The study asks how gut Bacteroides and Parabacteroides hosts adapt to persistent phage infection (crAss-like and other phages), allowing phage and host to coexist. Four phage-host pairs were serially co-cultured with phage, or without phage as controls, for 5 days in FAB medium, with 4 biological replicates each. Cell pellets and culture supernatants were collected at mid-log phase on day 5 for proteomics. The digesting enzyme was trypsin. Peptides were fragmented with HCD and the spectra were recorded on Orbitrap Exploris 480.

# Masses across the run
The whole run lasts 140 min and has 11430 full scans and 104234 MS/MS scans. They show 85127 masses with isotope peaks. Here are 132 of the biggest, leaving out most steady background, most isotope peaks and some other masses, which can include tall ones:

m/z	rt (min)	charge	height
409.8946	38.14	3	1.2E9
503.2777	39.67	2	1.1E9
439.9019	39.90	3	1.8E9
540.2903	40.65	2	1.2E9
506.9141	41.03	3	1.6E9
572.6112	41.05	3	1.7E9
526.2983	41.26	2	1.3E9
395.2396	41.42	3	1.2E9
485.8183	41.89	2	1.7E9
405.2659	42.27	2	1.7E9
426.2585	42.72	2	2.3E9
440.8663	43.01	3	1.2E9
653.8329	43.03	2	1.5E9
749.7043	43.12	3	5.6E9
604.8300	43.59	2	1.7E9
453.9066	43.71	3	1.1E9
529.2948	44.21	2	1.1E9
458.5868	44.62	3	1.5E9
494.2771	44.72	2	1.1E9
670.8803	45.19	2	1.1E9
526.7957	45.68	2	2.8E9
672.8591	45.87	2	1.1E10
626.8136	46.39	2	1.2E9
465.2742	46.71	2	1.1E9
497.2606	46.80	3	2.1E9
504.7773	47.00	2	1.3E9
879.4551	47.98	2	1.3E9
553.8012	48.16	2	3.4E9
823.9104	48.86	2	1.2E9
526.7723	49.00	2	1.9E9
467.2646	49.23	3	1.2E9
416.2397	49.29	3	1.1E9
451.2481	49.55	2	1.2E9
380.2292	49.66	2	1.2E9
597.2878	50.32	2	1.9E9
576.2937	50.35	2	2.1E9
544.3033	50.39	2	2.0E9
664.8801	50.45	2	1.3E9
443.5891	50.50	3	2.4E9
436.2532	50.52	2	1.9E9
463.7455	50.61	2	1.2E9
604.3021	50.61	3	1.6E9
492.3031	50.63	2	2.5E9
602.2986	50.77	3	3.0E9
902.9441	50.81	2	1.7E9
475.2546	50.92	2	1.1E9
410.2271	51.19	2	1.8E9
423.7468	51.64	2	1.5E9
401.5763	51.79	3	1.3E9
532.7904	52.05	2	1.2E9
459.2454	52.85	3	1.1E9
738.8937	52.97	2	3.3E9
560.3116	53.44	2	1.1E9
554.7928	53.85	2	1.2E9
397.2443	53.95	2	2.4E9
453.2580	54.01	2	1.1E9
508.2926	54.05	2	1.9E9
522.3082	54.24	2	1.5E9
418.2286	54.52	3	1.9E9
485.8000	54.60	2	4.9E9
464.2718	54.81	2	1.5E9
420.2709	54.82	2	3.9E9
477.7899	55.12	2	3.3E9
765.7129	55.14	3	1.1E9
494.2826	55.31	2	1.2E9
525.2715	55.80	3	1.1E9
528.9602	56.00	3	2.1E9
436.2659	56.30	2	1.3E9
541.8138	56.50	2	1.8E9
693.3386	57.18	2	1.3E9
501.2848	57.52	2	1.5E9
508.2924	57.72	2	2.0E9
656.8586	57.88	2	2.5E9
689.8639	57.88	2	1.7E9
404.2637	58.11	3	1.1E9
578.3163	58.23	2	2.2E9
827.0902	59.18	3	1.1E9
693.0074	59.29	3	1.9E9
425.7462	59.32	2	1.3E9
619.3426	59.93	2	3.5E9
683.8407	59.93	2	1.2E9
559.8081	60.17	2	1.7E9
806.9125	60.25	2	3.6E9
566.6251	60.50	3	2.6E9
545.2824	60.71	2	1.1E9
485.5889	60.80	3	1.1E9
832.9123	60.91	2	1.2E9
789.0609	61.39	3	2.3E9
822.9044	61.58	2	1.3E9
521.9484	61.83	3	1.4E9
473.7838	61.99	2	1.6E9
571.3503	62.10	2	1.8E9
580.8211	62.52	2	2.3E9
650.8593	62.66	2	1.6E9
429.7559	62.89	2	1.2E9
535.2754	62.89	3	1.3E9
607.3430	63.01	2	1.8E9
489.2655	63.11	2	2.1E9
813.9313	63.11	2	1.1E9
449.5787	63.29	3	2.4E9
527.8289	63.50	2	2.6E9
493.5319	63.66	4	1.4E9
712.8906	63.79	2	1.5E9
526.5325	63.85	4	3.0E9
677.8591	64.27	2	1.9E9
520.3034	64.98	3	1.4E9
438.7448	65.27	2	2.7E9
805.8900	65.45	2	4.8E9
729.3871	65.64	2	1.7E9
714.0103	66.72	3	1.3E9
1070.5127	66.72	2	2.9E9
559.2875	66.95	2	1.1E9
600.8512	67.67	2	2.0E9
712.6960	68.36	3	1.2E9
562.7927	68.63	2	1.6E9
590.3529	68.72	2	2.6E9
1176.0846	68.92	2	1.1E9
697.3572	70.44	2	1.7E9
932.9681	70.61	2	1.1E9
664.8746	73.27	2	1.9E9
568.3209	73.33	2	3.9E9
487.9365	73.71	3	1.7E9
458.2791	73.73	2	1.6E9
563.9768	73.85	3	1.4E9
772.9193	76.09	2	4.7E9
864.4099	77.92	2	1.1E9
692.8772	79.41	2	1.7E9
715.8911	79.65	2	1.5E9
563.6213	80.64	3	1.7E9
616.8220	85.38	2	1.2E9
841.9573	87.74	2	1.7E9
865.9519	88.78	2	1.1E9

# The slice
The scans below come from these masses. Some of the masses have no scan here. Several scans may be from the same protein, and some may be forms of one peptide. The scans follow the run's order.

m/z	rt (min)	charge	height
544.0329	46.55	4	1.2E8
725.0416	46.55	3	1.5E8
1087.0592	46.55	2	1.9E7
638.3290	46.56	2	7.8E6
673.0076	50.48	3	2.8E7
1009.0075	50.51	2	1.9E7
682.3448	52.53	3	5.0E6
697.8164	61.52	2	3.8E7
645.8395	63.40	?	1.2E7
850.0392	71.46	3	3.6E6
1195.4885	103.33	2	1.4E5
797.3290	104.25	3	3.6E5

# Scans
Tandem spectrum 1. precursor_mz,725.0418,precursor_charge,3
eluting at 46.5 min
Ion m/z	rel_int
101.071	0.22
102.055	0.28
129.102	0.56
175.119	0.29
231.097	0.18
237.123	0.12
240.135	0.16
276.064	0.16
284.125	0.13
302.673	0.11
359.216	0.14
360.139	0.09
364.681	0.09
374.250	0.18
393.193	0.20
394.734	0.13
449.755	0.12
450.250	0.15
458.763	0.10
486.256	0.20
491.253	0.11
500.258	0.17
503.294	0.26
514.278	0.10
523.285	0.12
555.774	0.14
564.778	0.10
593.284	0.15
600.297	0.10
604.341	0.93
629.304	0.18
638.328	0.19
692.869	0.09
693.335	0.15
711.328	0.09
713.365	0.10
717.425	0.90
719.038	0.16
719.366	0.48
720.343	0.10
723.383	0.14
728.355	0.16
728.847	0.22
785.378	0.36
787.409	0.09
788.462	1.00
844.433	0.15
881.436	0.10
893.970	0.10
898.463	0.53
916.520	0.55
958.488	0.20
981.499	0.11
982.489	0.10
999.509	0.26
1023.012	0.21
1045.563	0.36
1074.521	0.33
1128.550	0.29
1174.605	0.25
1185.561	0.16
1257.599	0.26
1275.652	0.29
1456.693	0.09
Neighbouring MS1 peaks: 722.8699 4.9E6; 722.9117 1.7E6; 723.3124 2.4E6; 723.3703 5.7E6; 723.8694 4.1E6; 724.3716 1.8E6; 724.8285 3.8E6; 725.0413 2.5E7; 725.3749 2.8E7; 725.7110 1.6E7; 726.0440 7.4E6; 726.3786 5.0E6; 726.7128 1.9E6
Fragment annotation: 175.12 y1 +R | 374.25 y3 +AK | 503.29 y4 +E | 604.34 y5 +T | 302.67 y5++ | 717.43 y6 +L | 359.22 y6++ | 788.46 y7 +A | 394.73 y7++ | 916.52 y8 +Q | 458.76 y8++ | 1045.56 y9 +E | 523.29 y9++ | 1174.61 y10 +E | 1275.65 y11 +T | 638.33 y11++ | 723.38 y13++ +GL | 787.41 y14++ +Q | 844.43 y15++ +N | 893.97 y16++ +V | 958.49 y17++ +E | 1023.01 y18++ +E | 486.26 b4 | 600.30 b5 +N | 728.36 b6 +Q | 364.68 b6++ | 785.38 b7 +G | 393.19 b7++ | 898.46 b8 +L | 999.51 b9 +T | 500.26 b9++ | 1128.55 b10 +E | 564.78 b10++ | 1257.60 b11 +E | 629.30 b11++ | 693.34 b12++ +Q | 1456.69 b13 +A | 728.85 b13++ | 449.76 y8-H2O++ | 450.25 y8-NH3++ | 514.28 y9-H2O++ | 240.14 b2-H2O | 711.33 b6-NH3 | 881.44 b8-NH3 | 981.50 b9-H2O | 982.49 b9-NH3 | 491.25 b9-H2O++ | 555.77 b10-H2O++ | 719.04 precursor-H2O+++ | 719.37 precursor-NH3+++ | 231.10 int TE | 360.14 int TEE | 101.07 imm. Q | 102.06 imm. E
Match: KEEVNQGLTEEQALTEAKR, very high

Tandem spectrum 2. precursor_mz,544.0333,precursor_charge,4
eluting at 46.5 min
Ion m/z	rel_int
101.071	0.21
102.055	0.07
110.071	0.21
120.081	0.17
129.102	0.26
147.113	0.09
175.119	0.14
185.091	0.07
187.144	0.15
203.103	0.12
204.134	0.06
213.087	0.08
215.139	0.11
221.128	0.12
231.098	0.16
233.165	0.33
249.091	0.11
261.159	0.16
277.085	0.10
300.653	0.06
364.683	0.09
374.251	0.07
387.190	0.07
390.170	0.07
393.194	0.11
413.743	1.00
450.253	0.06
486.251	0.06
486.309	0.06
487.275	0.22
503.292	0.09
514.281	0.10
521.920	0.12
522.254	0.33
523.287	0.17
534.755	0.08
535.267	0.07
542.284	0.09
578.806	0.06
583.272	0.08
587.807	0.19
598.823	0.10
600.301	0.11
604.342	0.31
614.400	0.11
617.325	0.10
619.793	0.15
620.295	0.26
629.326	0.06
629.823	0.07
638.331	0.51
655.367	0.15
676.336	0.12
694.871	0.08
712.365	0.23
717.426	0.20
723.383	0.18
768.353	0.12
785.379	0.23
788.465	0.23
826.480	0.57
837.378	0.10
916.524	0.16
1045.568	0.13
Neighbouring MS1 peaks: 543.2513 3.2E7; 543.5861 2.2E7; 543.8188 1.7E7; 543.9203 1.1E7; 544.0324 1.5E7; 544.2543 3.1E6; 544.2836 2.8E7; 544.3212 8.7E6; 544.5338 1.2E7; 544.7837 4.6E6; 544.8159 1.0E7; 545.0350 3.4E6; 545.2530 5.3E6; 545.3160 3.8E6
Same neutral mass as scan 1, in a different charge state and at about the same time. Recurring here: scan 1's y5, y6, y7, y8, y9, y9++, y11++ and y13++.
Fragment annotation: 175.12 y1 +R | 374.25 y3 +AK | 503.29 y4 +E | 604.34 y5 +T | 717.43 y6 +L | 788.47 y7 +A | 916.52 y8 +Q | 1045.57 y9 +E | 523.29 y9++ | 587.81 y10++ +E | 638.33 y11++ +T | 694.87 y12++ +L | 723.38 y13++ +G | 387.19 b3 +KEE | 486.25 b4 +V | 600.30 b5 +N | 300.65 b5++ | 364.68 b6++ +Q | 785.38 b7 +G | 393.19 b7++ | 450.25 y8-NH3++ | 514.28 y9-H2O++ | 578.81 y10-H2O++ | 629.33 y11-H2O++ | 629.82 y11-NH3++ | 185.09 b3-H2O++ | 583.27 b5-NH3 | 768.35 b7-NH3 | 620.30 b11-H2O++ | 101.07 imm. Q | 102.06 imm. E
Match: KEEVNQGLTEEQALTEAKR, very high

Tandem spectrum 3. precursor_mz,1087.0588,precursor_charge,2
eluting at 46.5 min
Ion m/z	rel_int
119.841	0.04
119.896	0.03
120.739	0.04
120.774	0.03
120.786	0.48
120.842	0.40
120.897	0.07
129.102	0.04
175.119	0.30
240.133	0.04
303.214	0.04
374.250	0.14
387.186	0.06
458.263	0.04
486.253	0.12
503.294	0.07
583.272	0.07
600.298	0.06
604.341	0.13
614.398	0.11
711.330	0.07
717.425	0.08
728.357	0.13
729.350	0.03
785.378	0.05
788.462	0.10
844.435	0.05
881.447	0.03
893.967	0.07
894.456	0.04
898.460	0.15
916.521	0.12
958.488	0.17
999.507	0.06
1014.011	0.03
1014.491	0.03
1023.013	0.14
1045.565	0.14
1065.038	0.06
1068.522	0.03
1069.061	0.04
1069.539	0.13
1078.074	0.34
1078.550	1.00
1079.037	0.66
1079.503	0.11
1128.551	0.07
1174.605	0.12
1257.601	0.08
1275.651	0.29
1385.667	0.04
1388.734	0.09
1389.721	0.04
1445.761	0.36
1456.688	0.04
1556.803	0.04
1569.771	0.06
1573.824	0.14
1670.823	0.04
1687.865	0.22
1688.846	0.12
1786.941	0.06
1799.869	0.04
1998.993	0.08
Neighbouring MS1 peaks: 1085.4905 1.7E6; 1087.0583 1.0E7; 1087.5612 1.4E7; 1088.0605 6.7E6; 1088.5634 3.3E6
Same neutral mass as scan 1, at another charge and at about the same time. The peaks in common include scan 1's y8, y9, y10, y11, y15++, y16++, y17++ and y18++.
Fragment annotation: 175.12 y1 +R | 303.21 y2 +K | 374.25 y3 +A | 503.29 y4 +E | 604.34 y5 +T | 717.43 y6 +L | 788.46 y7 +A | 916.52 y8 +Q | 1045.57 y9 +E | 1174.61 y10 +E | 1275.65 y11 +T | 1388.73 y12 +L | 1445.76 y13 +G | 1573.82 y14 +Q | 1687.87 y15 +N | 844.44 y15++ | 1786.94 y16 +V | 893.97 y16++ | 958.49 y17++ +E | 1023.01 y18++ +E | 387.19 b3 +KEE | 486.25 b4 +V | 600.30 b5 +N | 728.36 b6 +Q | 785.38 b7 +G | 898.46 b8 +L | 999.51 b9 +T | 1128.55 b10 +E | 1257.60 b11 +E | 1385.67 b12 +Q | 1456.69 b13 +A | 1569.77 b14 +L | 1670.82 b15 +T | 1799.87 b16 +E | 1998.99 b18 +AK | 1556.80 y14-NH3 | 1014.01 y18-H2O++ | 1014.49 y18-NH3++ | 240.13 b2-H2O | 583.27 b5-NH3 | 711.33 b6-NH3 | 881.45 b8-NH3 | 458.26 a4 | 1078.55 precursor-NH3++
Match: KEEVNQGLTEEQALTEAKR, very high

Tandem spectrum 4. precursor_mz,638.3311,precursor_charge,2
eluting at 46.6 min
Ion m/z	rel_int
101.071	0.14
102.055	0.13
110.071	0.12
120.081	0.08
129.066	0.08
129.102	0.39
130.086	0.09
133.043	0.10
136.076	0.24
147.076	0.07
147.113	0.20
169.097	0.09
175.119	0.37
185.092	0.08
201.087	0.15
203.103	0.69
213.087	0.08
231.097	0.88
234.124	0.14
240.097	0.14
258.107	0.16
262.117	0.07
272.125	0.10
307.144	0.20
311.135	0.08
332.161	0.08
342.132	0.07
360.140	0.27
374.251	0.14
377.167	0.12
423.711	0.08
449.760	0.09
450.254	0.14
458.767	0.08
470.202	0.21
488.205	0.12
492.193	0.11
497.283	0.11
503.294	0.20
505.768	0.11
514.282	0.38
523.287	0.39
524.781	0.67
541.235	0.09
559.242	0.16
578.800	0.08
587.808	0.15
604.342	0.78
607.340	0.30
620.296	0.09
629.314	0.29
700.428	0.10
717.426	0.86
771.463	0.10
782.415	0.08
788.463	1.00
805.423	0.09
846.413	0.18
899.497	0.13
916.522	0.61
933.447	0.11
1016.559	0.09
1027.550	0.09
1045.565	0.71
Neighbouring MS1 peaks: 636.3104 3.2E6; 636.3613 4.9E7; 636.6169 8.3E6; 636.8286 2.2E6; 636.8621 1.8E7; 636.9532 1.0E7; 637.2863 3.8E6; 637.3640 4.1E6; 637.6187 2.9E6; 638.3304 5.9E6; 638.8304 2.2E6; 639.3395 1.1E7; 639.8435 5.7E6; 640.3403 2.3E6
Against scan 3, the neutral mass is about 897.46 Da lighter. The two peak together, so the shorter may have broken off the longer in the ion source. Recurring here: scan 3's y1, y3, y4, y5, y6, y7, y8 and y9. Moved by the same mass: that scan's b10 to 231.10 (b2 here), b11 to 360.14 (b3 here), b12 to 488.21 (b4 here), b13 to 559.24 (b5 here).
Fragment annotation: 175.12 y1 +R | 374.25 y3 +AK | 503.29 y4 +E | 604.34 y5 +T | 717.43 y6 +L | 788.46 y7 +A | 916.52 y8 +Q | 458.77 y8++ | 1045.57 y9 +E | 523.29 y9++ | 587.81 y10++ +E | 231.10 b2 +TE | 360.14 b3 +E | 488.21 b4 +Q | 559.24 b5 +A | 899.50 y8-NH3 | 449.76 y8-H2O++ | 450.25 y8-NH3++ | 1027.55 y9-H2O | 514.28 y9-H2O++ | 578.80 y10-H2O++ | 213.09 b2-H2O | 342.13 b3-H2O | 203.10 a2 | 201.09 int EA | 240.10 int EQ-H2O | 258.11 int EQ | 101.07 imm. Q | 102.06 imm. E
Match: TEEQALTEAKR, very high

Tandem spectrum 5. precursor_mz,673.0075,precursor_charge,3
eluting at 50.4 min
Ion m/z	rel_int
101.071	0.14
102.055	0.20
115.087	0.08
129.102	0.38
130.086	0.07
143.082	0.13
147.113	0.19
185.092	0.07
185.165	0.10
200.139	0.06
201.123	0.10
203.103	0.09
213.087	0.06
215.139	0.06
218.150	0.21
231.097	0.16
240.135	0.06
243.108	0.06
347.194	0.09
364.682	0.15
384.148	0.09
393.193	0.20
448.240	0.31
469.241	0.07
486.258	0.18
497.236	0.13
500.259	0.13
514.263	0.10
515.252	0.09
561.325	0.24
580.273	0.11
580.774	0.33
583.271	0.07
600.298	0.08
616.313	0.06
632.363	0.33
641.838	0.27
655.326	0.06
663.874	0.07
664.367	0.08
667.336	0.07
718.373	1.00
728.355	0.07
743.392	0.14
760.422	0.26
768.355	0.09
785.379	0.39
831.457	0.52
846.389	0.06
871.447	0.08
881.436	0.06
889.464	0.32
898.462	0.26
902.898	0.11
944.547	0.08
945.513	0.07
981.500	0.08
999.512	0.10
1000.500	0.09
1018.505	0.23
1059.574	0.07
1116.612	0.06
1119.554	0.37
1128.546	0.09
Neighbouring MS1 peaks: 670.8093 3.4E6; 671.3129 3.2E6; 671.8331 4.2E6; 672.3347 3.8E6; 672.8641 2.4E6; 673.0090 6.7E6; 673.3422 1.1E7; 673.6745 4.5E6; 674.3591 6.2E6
Compared with scan 3, this peptide measures about 156.10 Da lighter. Shared peaks include scan 3's b4, b5, b6, b7, b8, b9 and b10. Moved by the same mass: that scan's y2 to 147.11 (y1 here), y3 to 218.15 (y2 here), y4 to 347.19 (y3 here), y5 to 448.24 (y4 here), y6 to 561.33 (y5 here).
Fragment annotation: 147.11 y1 +K | 218.15 y2 +A | 347.19 y3 +E | 448.24 y4 +T | 561.33 y5 +L | 632.36 y6 +A | 760.42 y7 +Q | 889.46 y8 +E | 1018.51 y9 +E | 1119.55 y10 +T | 486.26 b4 | 600.30 b5 +N | 728.36 b6 +Q | 364.68 b6++ | 785.38 b7 +G | 393.19 b7++ | 898.46 b8 +L | 999.51 b9 +T | 500.26 b9++ | 1128.55 b10 +E | 129.10 y1-H2O | 130.09 y1-NH3 | 200.14 y2-H2O | 201.12 y2-NH3 | 743.39 y7-NH3 | 871.45 y8-H2O | 1000.50 y9-H2O | 240.14 b2-H2O | 185.09 b3-H2O++ | 583.27 b5-NH3 | 768.36 b7-NH3 | 881.44 b8-NH3 | 981.50 b9-H2O | 667.34 precursor-NH3+++ | 203.10 int TE-CO | 213.09 int TE-H2O | 215.14 int LT | 231.10 int TE | 243.11 int NQ | 101.07 imm. Q | 102.06 imm. E
Match: KEEVNQGLTEEQALTEAK, very high

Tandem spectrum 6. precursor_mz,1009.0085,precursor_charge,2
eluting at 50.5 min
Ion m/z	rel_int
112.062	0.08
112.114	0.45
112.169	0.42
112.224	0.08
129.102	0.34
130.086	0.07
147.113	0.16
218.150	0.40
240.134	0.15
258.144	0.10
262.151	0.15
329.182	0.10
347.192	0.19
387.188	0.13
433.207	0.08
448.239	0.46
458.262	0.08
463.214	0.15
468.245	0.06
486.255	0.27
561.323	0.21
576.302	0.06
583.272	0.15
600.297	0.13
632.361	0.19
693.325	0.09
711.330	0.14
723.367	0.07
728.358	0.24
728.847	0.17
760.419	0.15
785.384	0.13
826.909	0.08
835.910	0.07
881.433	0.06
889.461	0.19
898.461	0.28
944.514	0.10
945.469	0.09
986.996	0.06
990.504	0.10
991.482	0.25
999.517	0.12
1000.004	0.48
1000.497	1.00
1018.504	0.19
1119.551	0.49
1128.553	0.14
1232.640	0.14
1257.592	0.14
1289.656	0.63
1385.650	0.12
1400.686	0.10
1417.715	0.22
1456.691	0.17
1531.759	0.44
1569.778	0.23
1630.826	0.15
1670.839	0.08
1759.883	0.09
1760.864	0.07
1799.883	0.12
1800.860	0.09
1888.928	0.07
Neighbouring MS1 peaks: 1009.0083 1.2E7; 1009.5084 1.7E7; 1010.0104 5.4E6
The same neutral mass as scan 5, at another charge and at about the same time. The peaks in common include scan 5's y3, y4, y5, y6, y7, y8, y9 and y10.
Fragment annotation: 147.11 y1 +K | 218.15 y2 +A | 347.19 y3 +E | 448.24 y4 +T | 561.32 y5 +L | 632.36 y6 +A | 760.42 y7 +Q | 889.46 y8 +E | 1018.50 y9 +E | 1119.55 y10 +T | 1232.64 y11 +L | 1289.66 y12 +G | 1417.72 y13 +Q | 1531.76 y14 +N | 1630.83 y15 +V | 1759.88 y16 +E | 258.14 b2 +KE | 387.19 b3 +E | 486.26 b4 +V | 600.30 b5 +N | 728.36 b6 +Q | 785.38 b7 +G | 898.46 b8 +L | 999.52 b9 +T | 1128.55 b10 +E | 1257.59 b11 +E | 1385.65 b12 +Q | 693.33 b12++ | 1456.69 b13 +A | 728.85 b13++ | 1569.78 b14 +L | 835.91 b15++ +T | 129.10 y1-H2O | 130.09 y1-NH3 | 329.18 y3-H2O | 1400.69 y13-NH3 | 240.13 b2-H2O | 468.25 b4-H2O | 583.27 b5-NH3 | 711.33 b6-NH3 | 881.43 b8-NH3 | 826.91 b15-H2O++ | 458.26 a4 | 1000.00 precursor-H2O++ | 1000.50 precursor-NH3++
Match: KEEVNQGLTEEQALTEAK, very high

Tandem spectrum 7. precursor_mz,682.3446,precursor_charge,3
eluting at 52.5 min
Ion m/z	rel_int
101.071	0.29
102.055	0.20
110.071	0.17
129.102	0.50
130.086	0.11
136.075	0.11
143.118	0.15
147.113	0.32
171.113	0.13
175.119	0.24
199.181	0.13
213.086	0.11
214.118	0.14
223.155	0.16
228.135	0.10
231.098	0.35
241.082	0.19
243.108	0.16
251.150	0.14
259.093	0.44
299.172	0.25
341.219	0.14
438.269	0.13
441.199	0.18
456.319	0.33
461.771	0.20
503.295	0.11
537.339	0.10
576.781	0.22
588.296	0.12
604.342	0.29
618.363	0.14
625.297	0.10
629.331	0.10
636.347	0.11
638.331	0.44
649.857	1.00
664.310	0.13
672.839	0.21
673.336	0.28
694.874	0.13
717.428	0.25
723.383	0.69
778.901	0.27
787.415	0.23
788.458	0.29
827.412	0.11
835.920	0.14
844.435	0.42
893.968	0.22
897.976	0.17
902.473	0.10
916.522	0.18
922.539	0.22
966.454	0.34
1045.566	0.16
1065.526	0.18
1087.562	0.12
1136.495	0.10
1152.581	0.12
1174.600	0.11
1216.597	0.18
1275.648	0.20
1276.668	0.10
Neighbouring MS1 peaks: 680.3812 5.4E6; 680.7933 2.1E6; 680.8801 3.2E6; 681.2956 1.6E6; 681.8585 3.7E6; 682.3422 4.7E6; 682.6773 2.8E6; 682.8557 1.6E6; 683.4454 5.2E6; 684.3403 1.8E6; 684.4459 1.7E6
Against scan 3, this peptide measures about 128.09 Da lighter. Shared peaks include that scan's y6, y7, y8, y9, y10, y11, y15++ and y16++. Shifted by that mass: that scan's b3 to 259.09 (b2 here).
Fragment annotation: 175.12 y1 +R | 503.30 y4 +EAK | 604.34 y5 +T | 717.43 y6 +L | 788.46 y7 +A | 916.52 y8 +Q | 1045.57 y9 +E | 1174.60 y10 +E | 1275.65 y11 +T | 638.33 y11++ | 694.87 y12++ +L | 723.38 y13++ +G | 787.42 y14++ +Q | 844.44 y15++ +N | 893.97 y16++ +V | 259.09 b2 +EE | 629.33 y11-H2O++ | 778.90 y14-NH3++ | 835.92 y15-NH3++ | 241.08 b2-H2O | 102.06 a1 | 231.10 a2 | 143.12 int GL-CO | 171.11 int GL | 214.12 int VN | 243.11 int NQ | 299.17 int QGL | 101.07 imm. Q
Match: EEVNQGLTEEQALTEAKR, very high

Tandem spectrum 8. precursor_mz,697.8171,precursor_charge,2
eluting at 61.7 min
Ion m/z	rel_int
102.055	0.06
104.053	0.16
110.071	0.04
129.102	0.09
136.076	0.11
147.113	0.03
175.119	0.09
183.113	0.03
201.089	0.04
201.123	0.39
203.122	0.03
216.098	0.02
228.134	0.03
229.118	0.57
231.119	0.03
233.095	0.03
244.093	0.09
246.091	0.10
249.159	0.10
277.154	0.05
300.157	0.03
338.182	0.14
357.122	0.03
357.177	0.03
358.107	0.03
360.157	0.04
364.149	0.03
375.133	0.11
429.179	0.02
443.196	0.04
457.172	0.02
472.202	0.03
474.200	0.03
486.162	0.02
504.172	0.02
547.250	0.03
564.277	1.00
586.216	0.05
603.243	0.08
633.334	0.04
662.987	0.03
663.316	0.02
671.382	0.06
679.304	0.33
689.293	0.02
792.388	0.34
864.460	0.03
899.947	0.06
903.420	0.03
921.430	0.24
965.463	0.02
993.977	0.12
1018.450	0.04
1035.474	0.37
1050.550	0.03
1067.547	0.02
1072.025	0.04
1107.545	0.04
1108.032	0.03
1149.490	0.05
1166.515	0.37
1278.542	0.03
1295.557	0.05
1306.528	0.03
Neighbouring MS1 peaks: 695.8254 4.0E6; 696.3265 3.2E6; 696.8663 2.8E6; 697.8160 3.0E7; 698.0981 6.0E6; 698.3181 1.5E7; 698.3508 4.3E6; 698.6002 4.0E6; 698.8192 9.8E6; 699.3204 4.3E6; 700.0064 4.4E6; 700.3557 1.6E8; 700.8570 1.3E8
Fragment annotation: 175.12 y1 +R | 338.18 y2 +Y | 564.28 y4 +PE | 679.30 y5 +D | 792.39 y6 +L | 921.43 y7 +E | 1035.47 y8 +N | 1166.52 y9 +M | 1295.56 y10 +E | 229.12 b2 +VE | 360.16 b3 +M | 474.20 b4 +N | 603.24 b5 +E | 547.25 y4-NH3 | 903.42 y7-H2O | 1018.45 y8-NH3 | 1149.49 y9-NH3 | 457.17 b4-NH3 | 586.22 b5-NH3 | 201.12 a2 | 216.10 int NE-CO | 244.09 int NE | 246.09 int MN | 357.12 int EMN-H2O | 357.18 int NEL | 375.13 int EMN | 472.20 int NELD | 102.06 imm. E | 104.05 imm. M | 136.08 imm. Y
Match: VEMNELDPEYR, very high

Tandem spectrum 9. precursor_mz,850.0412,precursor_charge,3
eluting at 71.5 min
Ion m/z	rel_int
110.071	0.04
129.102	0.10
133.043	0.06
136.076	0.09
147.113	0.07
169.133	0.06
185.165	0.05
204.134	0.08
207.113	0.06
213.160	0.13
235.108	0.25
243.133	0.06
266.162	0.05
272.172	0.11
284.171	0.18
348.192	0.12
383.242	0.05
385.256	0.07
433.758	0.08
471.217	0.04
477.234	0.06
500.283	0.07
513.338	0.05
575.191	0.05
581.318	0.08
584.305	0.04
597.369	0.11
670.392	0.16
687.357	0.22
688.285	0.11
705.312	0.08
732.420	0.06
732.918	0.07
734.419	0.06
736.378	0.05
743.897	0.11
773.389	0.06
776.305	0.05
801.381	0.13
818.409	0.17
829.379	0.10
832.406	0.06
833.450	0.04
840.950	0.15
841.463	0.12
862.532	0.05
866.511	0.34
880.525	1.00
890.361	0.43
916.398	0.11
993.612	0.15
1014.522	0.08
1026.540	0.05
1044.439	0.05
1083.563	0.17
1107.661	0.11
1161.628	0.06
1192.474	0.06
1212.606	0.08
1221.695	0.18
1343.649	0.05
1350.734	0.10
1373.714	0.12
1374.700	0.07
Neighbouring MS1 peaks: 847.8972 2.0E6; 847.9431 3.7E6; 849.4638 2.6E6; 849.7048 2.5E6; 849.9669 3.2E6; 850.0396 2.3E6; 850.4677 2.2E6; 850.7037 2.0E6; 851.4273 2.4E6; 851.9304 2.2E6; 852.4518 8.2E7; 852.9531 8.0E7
Fragment annotation: 272.17 y2 +PR | 385.26 y3 +I | 500.28 y4 +D | 670.39 y6 +GI | 866.51 y8 +PV | 433.76 y8++ | 1026.54 y9 +C(cam) | 1083.56 y10 +G | 1212.61 y11 +E | 1343.65 y12 +M | 829.38 y15++ +PGC(cam) | 890.36 b7 | 1044.44 b9 +PG | 133.04 imm. C(cam)
Match: RC(cam)LDC(cam)ANPGC(cam)MEGC(cam)PVGIDIPR picked at isotope +1, very high

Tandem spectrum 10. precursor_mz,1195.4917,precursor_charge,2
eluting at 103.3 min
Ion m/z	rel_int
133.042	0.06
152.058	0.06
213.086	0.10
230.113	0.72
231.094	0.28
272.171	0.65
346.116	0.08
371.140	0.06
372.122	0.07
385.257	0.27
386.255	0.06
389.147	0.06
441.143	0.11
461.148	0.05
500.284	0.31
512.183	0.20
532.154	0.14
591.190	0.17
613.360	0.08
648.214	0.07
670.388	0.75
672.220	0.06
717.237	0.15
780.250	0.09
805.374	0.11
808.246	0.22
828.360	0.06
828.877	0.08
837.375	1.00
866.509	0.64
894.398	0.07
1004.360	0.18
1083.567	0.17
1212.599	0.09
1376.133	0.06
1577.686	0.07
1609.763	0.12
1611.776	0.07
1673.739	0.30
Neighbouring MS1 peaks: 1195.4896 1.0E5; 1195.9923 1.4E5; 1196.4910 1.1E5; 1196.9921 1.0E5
Fragment annotation: 272.17 y2 +PR | 385.26 y3 +I | 500.28 y4 +D | 613.36 y5 +I | 670.39 y6 +G | 866.51 y8 +PV | 1083.57 y10 +GC(cam) | 1212.60 y11 +E | 1673.74 y15 | 837.38 y15++ | 894.40 y16++ +N | 372.12 b3 +C(pyrocam)LD | 532.15 b4 +C(cam) | 717.24 b6 +AN | 805.37 y15-CH4SO++ | 828.36 y15-H2O++ | 346.12 int C(cam)AN | 389.15 int LDC(cam) | 461.15 int DC(cam)AN | 591.19 int PGC(cam)M(ox)E | 648.21 int PGC(cam)M(ox)EG | 133.04 imm. C(cam)
Match: C(pyrocam)LDC(cam)ANPGC(cam)M(ox)EGC(cam)PVGIDIPR, moderate

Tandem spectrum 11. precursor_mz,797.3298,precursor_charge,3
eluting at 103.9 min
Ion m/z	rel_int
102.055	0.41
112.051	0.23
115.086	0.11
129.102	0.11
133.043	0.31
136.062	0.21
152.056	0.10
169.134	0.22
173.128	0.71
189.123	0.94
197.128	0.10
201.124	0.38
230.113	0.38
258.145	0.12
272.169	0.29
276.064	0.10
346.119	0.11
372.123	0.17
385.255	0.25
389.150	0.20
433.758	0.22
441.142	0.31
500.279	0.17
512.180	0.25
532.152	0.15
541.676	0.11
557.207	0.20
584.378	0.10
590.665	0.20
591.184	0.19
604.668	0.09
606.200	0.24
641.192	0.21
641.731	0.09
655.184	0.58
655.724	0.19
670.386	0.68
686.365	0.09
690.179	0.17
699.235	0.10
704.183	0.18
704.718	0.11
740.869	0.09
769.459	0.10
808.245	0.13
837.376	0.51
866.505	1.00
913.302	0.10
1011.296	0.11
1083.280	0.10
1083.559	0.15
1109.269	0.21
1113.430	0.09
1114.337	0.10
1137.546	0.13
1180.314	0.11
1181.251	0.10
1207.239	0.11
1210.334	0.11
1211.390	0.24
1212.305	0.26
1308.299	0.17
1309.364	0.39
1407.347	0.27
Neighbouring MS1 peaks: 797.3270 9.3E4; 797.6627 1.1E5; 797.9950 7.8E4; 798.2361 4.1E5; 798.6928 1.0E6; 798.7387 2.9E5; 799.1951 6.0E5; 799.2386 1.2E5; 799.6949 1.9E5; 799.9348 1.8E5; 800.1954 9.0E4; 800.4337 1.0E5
Fragment annotation: 272.17 y2 +PR | 385.26 y3 +I | 500.28 y4 +D | 670.39 y6 +GI | 769.46 y7 +V | 866.51 y8 +P | 433.76 y8++ | 1083.56 y10 +GC(cam) | 837.38 y15++ | 372.12 b3 +C(pyrocam)LD | 532.15 b4 +C(cam) | 346.12 int C(cam)AN | 389.15 int LDC(cam) | 102.06 imm. E | 133.04 imm. C(cam)
Match: C(pyrocam)LDC(cam)ANPGC(cam)M(ox)EGC(cam)PVGIDIPR, moderate

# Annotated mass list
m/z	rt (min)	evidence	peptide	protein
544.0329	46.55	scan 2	KEEVNQGLTEEQALTEAKR	Bifunctional dihydroorotate dehydrogenase B NAD binding subunit/NADPH-dependent glutamate synthase (A0A412XTX7)
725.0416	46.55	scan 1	KEEVNQGLTEEQALTEAKR	Bifunctional dihydroorotate dehydrogenase B NAD binding subunit/NADPH-dependent glutamate synthase (A0A412XTX7)
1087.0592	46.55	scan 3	KEEVNQGLTEEQALTEAKR	Bifunctional dihydroorotate dehydrogenase B NAD binding subunit/NADPH-dependent glutamate synthase (A0A412XTX7)
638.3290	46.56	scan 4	TEEQALTEAKR	Bifunctional dihydroorotate dehydrogenase B NAD binding subunit/NADPH-dependent glutamate synthase (A0A412XTX7)
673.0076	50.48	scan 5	KEEVNQGLTEEQALTEAK	Bifunctional dihydroorotate dehydrogenase B NAD binding subunit/NADPH-dependent glutamate synthase (A0A412XTX7)
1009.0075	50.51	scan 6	KEEVNQGLTEEQALTEAK	Bifunctional dihydroorotate dehydrogenase B NAD binding subunit/NADPH-dependent glutamate synthase (A0A412XTX7)
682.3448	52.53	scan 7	EEVNQGLTEEQALTEAKR	Bifunctional dihydroorotate dehydrogenase B NAD binding subunit/NADPH-dependent glutamate synthase (A0A412XTX7)
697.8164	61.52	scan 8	VEMNELDPEYR	Bifunctional dihydroorotate dehydrogenase B NAD binding subunit/NADPH-dependent glutamate synthase (A0A412XTX7)
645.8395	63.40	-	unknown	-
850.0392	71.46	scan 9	RC(cam)LDC(cam)ANPGC(cam)MEGC(cam)PVGIDIPR picked at isotope +1	Bifunctional dihydroorotate dehydrogenase B NAD binding subunit/NADPH-dependent glutamate synthase (A0A412XTX7)
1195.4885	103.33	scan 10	C(pyrocam)LDC(cam)ANPGC(cam)M(ox)EGC(cam)PVGIDIPR (uncertain)	Bifunctional dihydroorotate dehydrogenase B NAD binding subunit/NADPH-dependent glutamate synthase (A0A412XTX7), if the peptide is right
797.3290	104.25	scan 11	C(pyrocam)LDC(cam)ANPGC(cam)M(ox)EGC(cam)PVGIDIPR (uncertain)	Bifunctional dihydroorotate dehydrogenase B NAD binding subunit/NADPH-dependent glutamate synthase (A0A412XTX7), if the peptide is right

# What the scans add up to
- Scans 1, 2, 3, 4, 5, 6, 7, 8 and 9: 6 peptides of Bifunctional dihydroorotate dehydrogenase B NAD binding subunit/NADPH-dependent glutamate synthase (DWW10_22030, A0A412XTX7, Bacteroides intestinalis). These scans cover residues 314-324 and 329-368 of its 768 residues. Scans 10 and 11 may belong here too.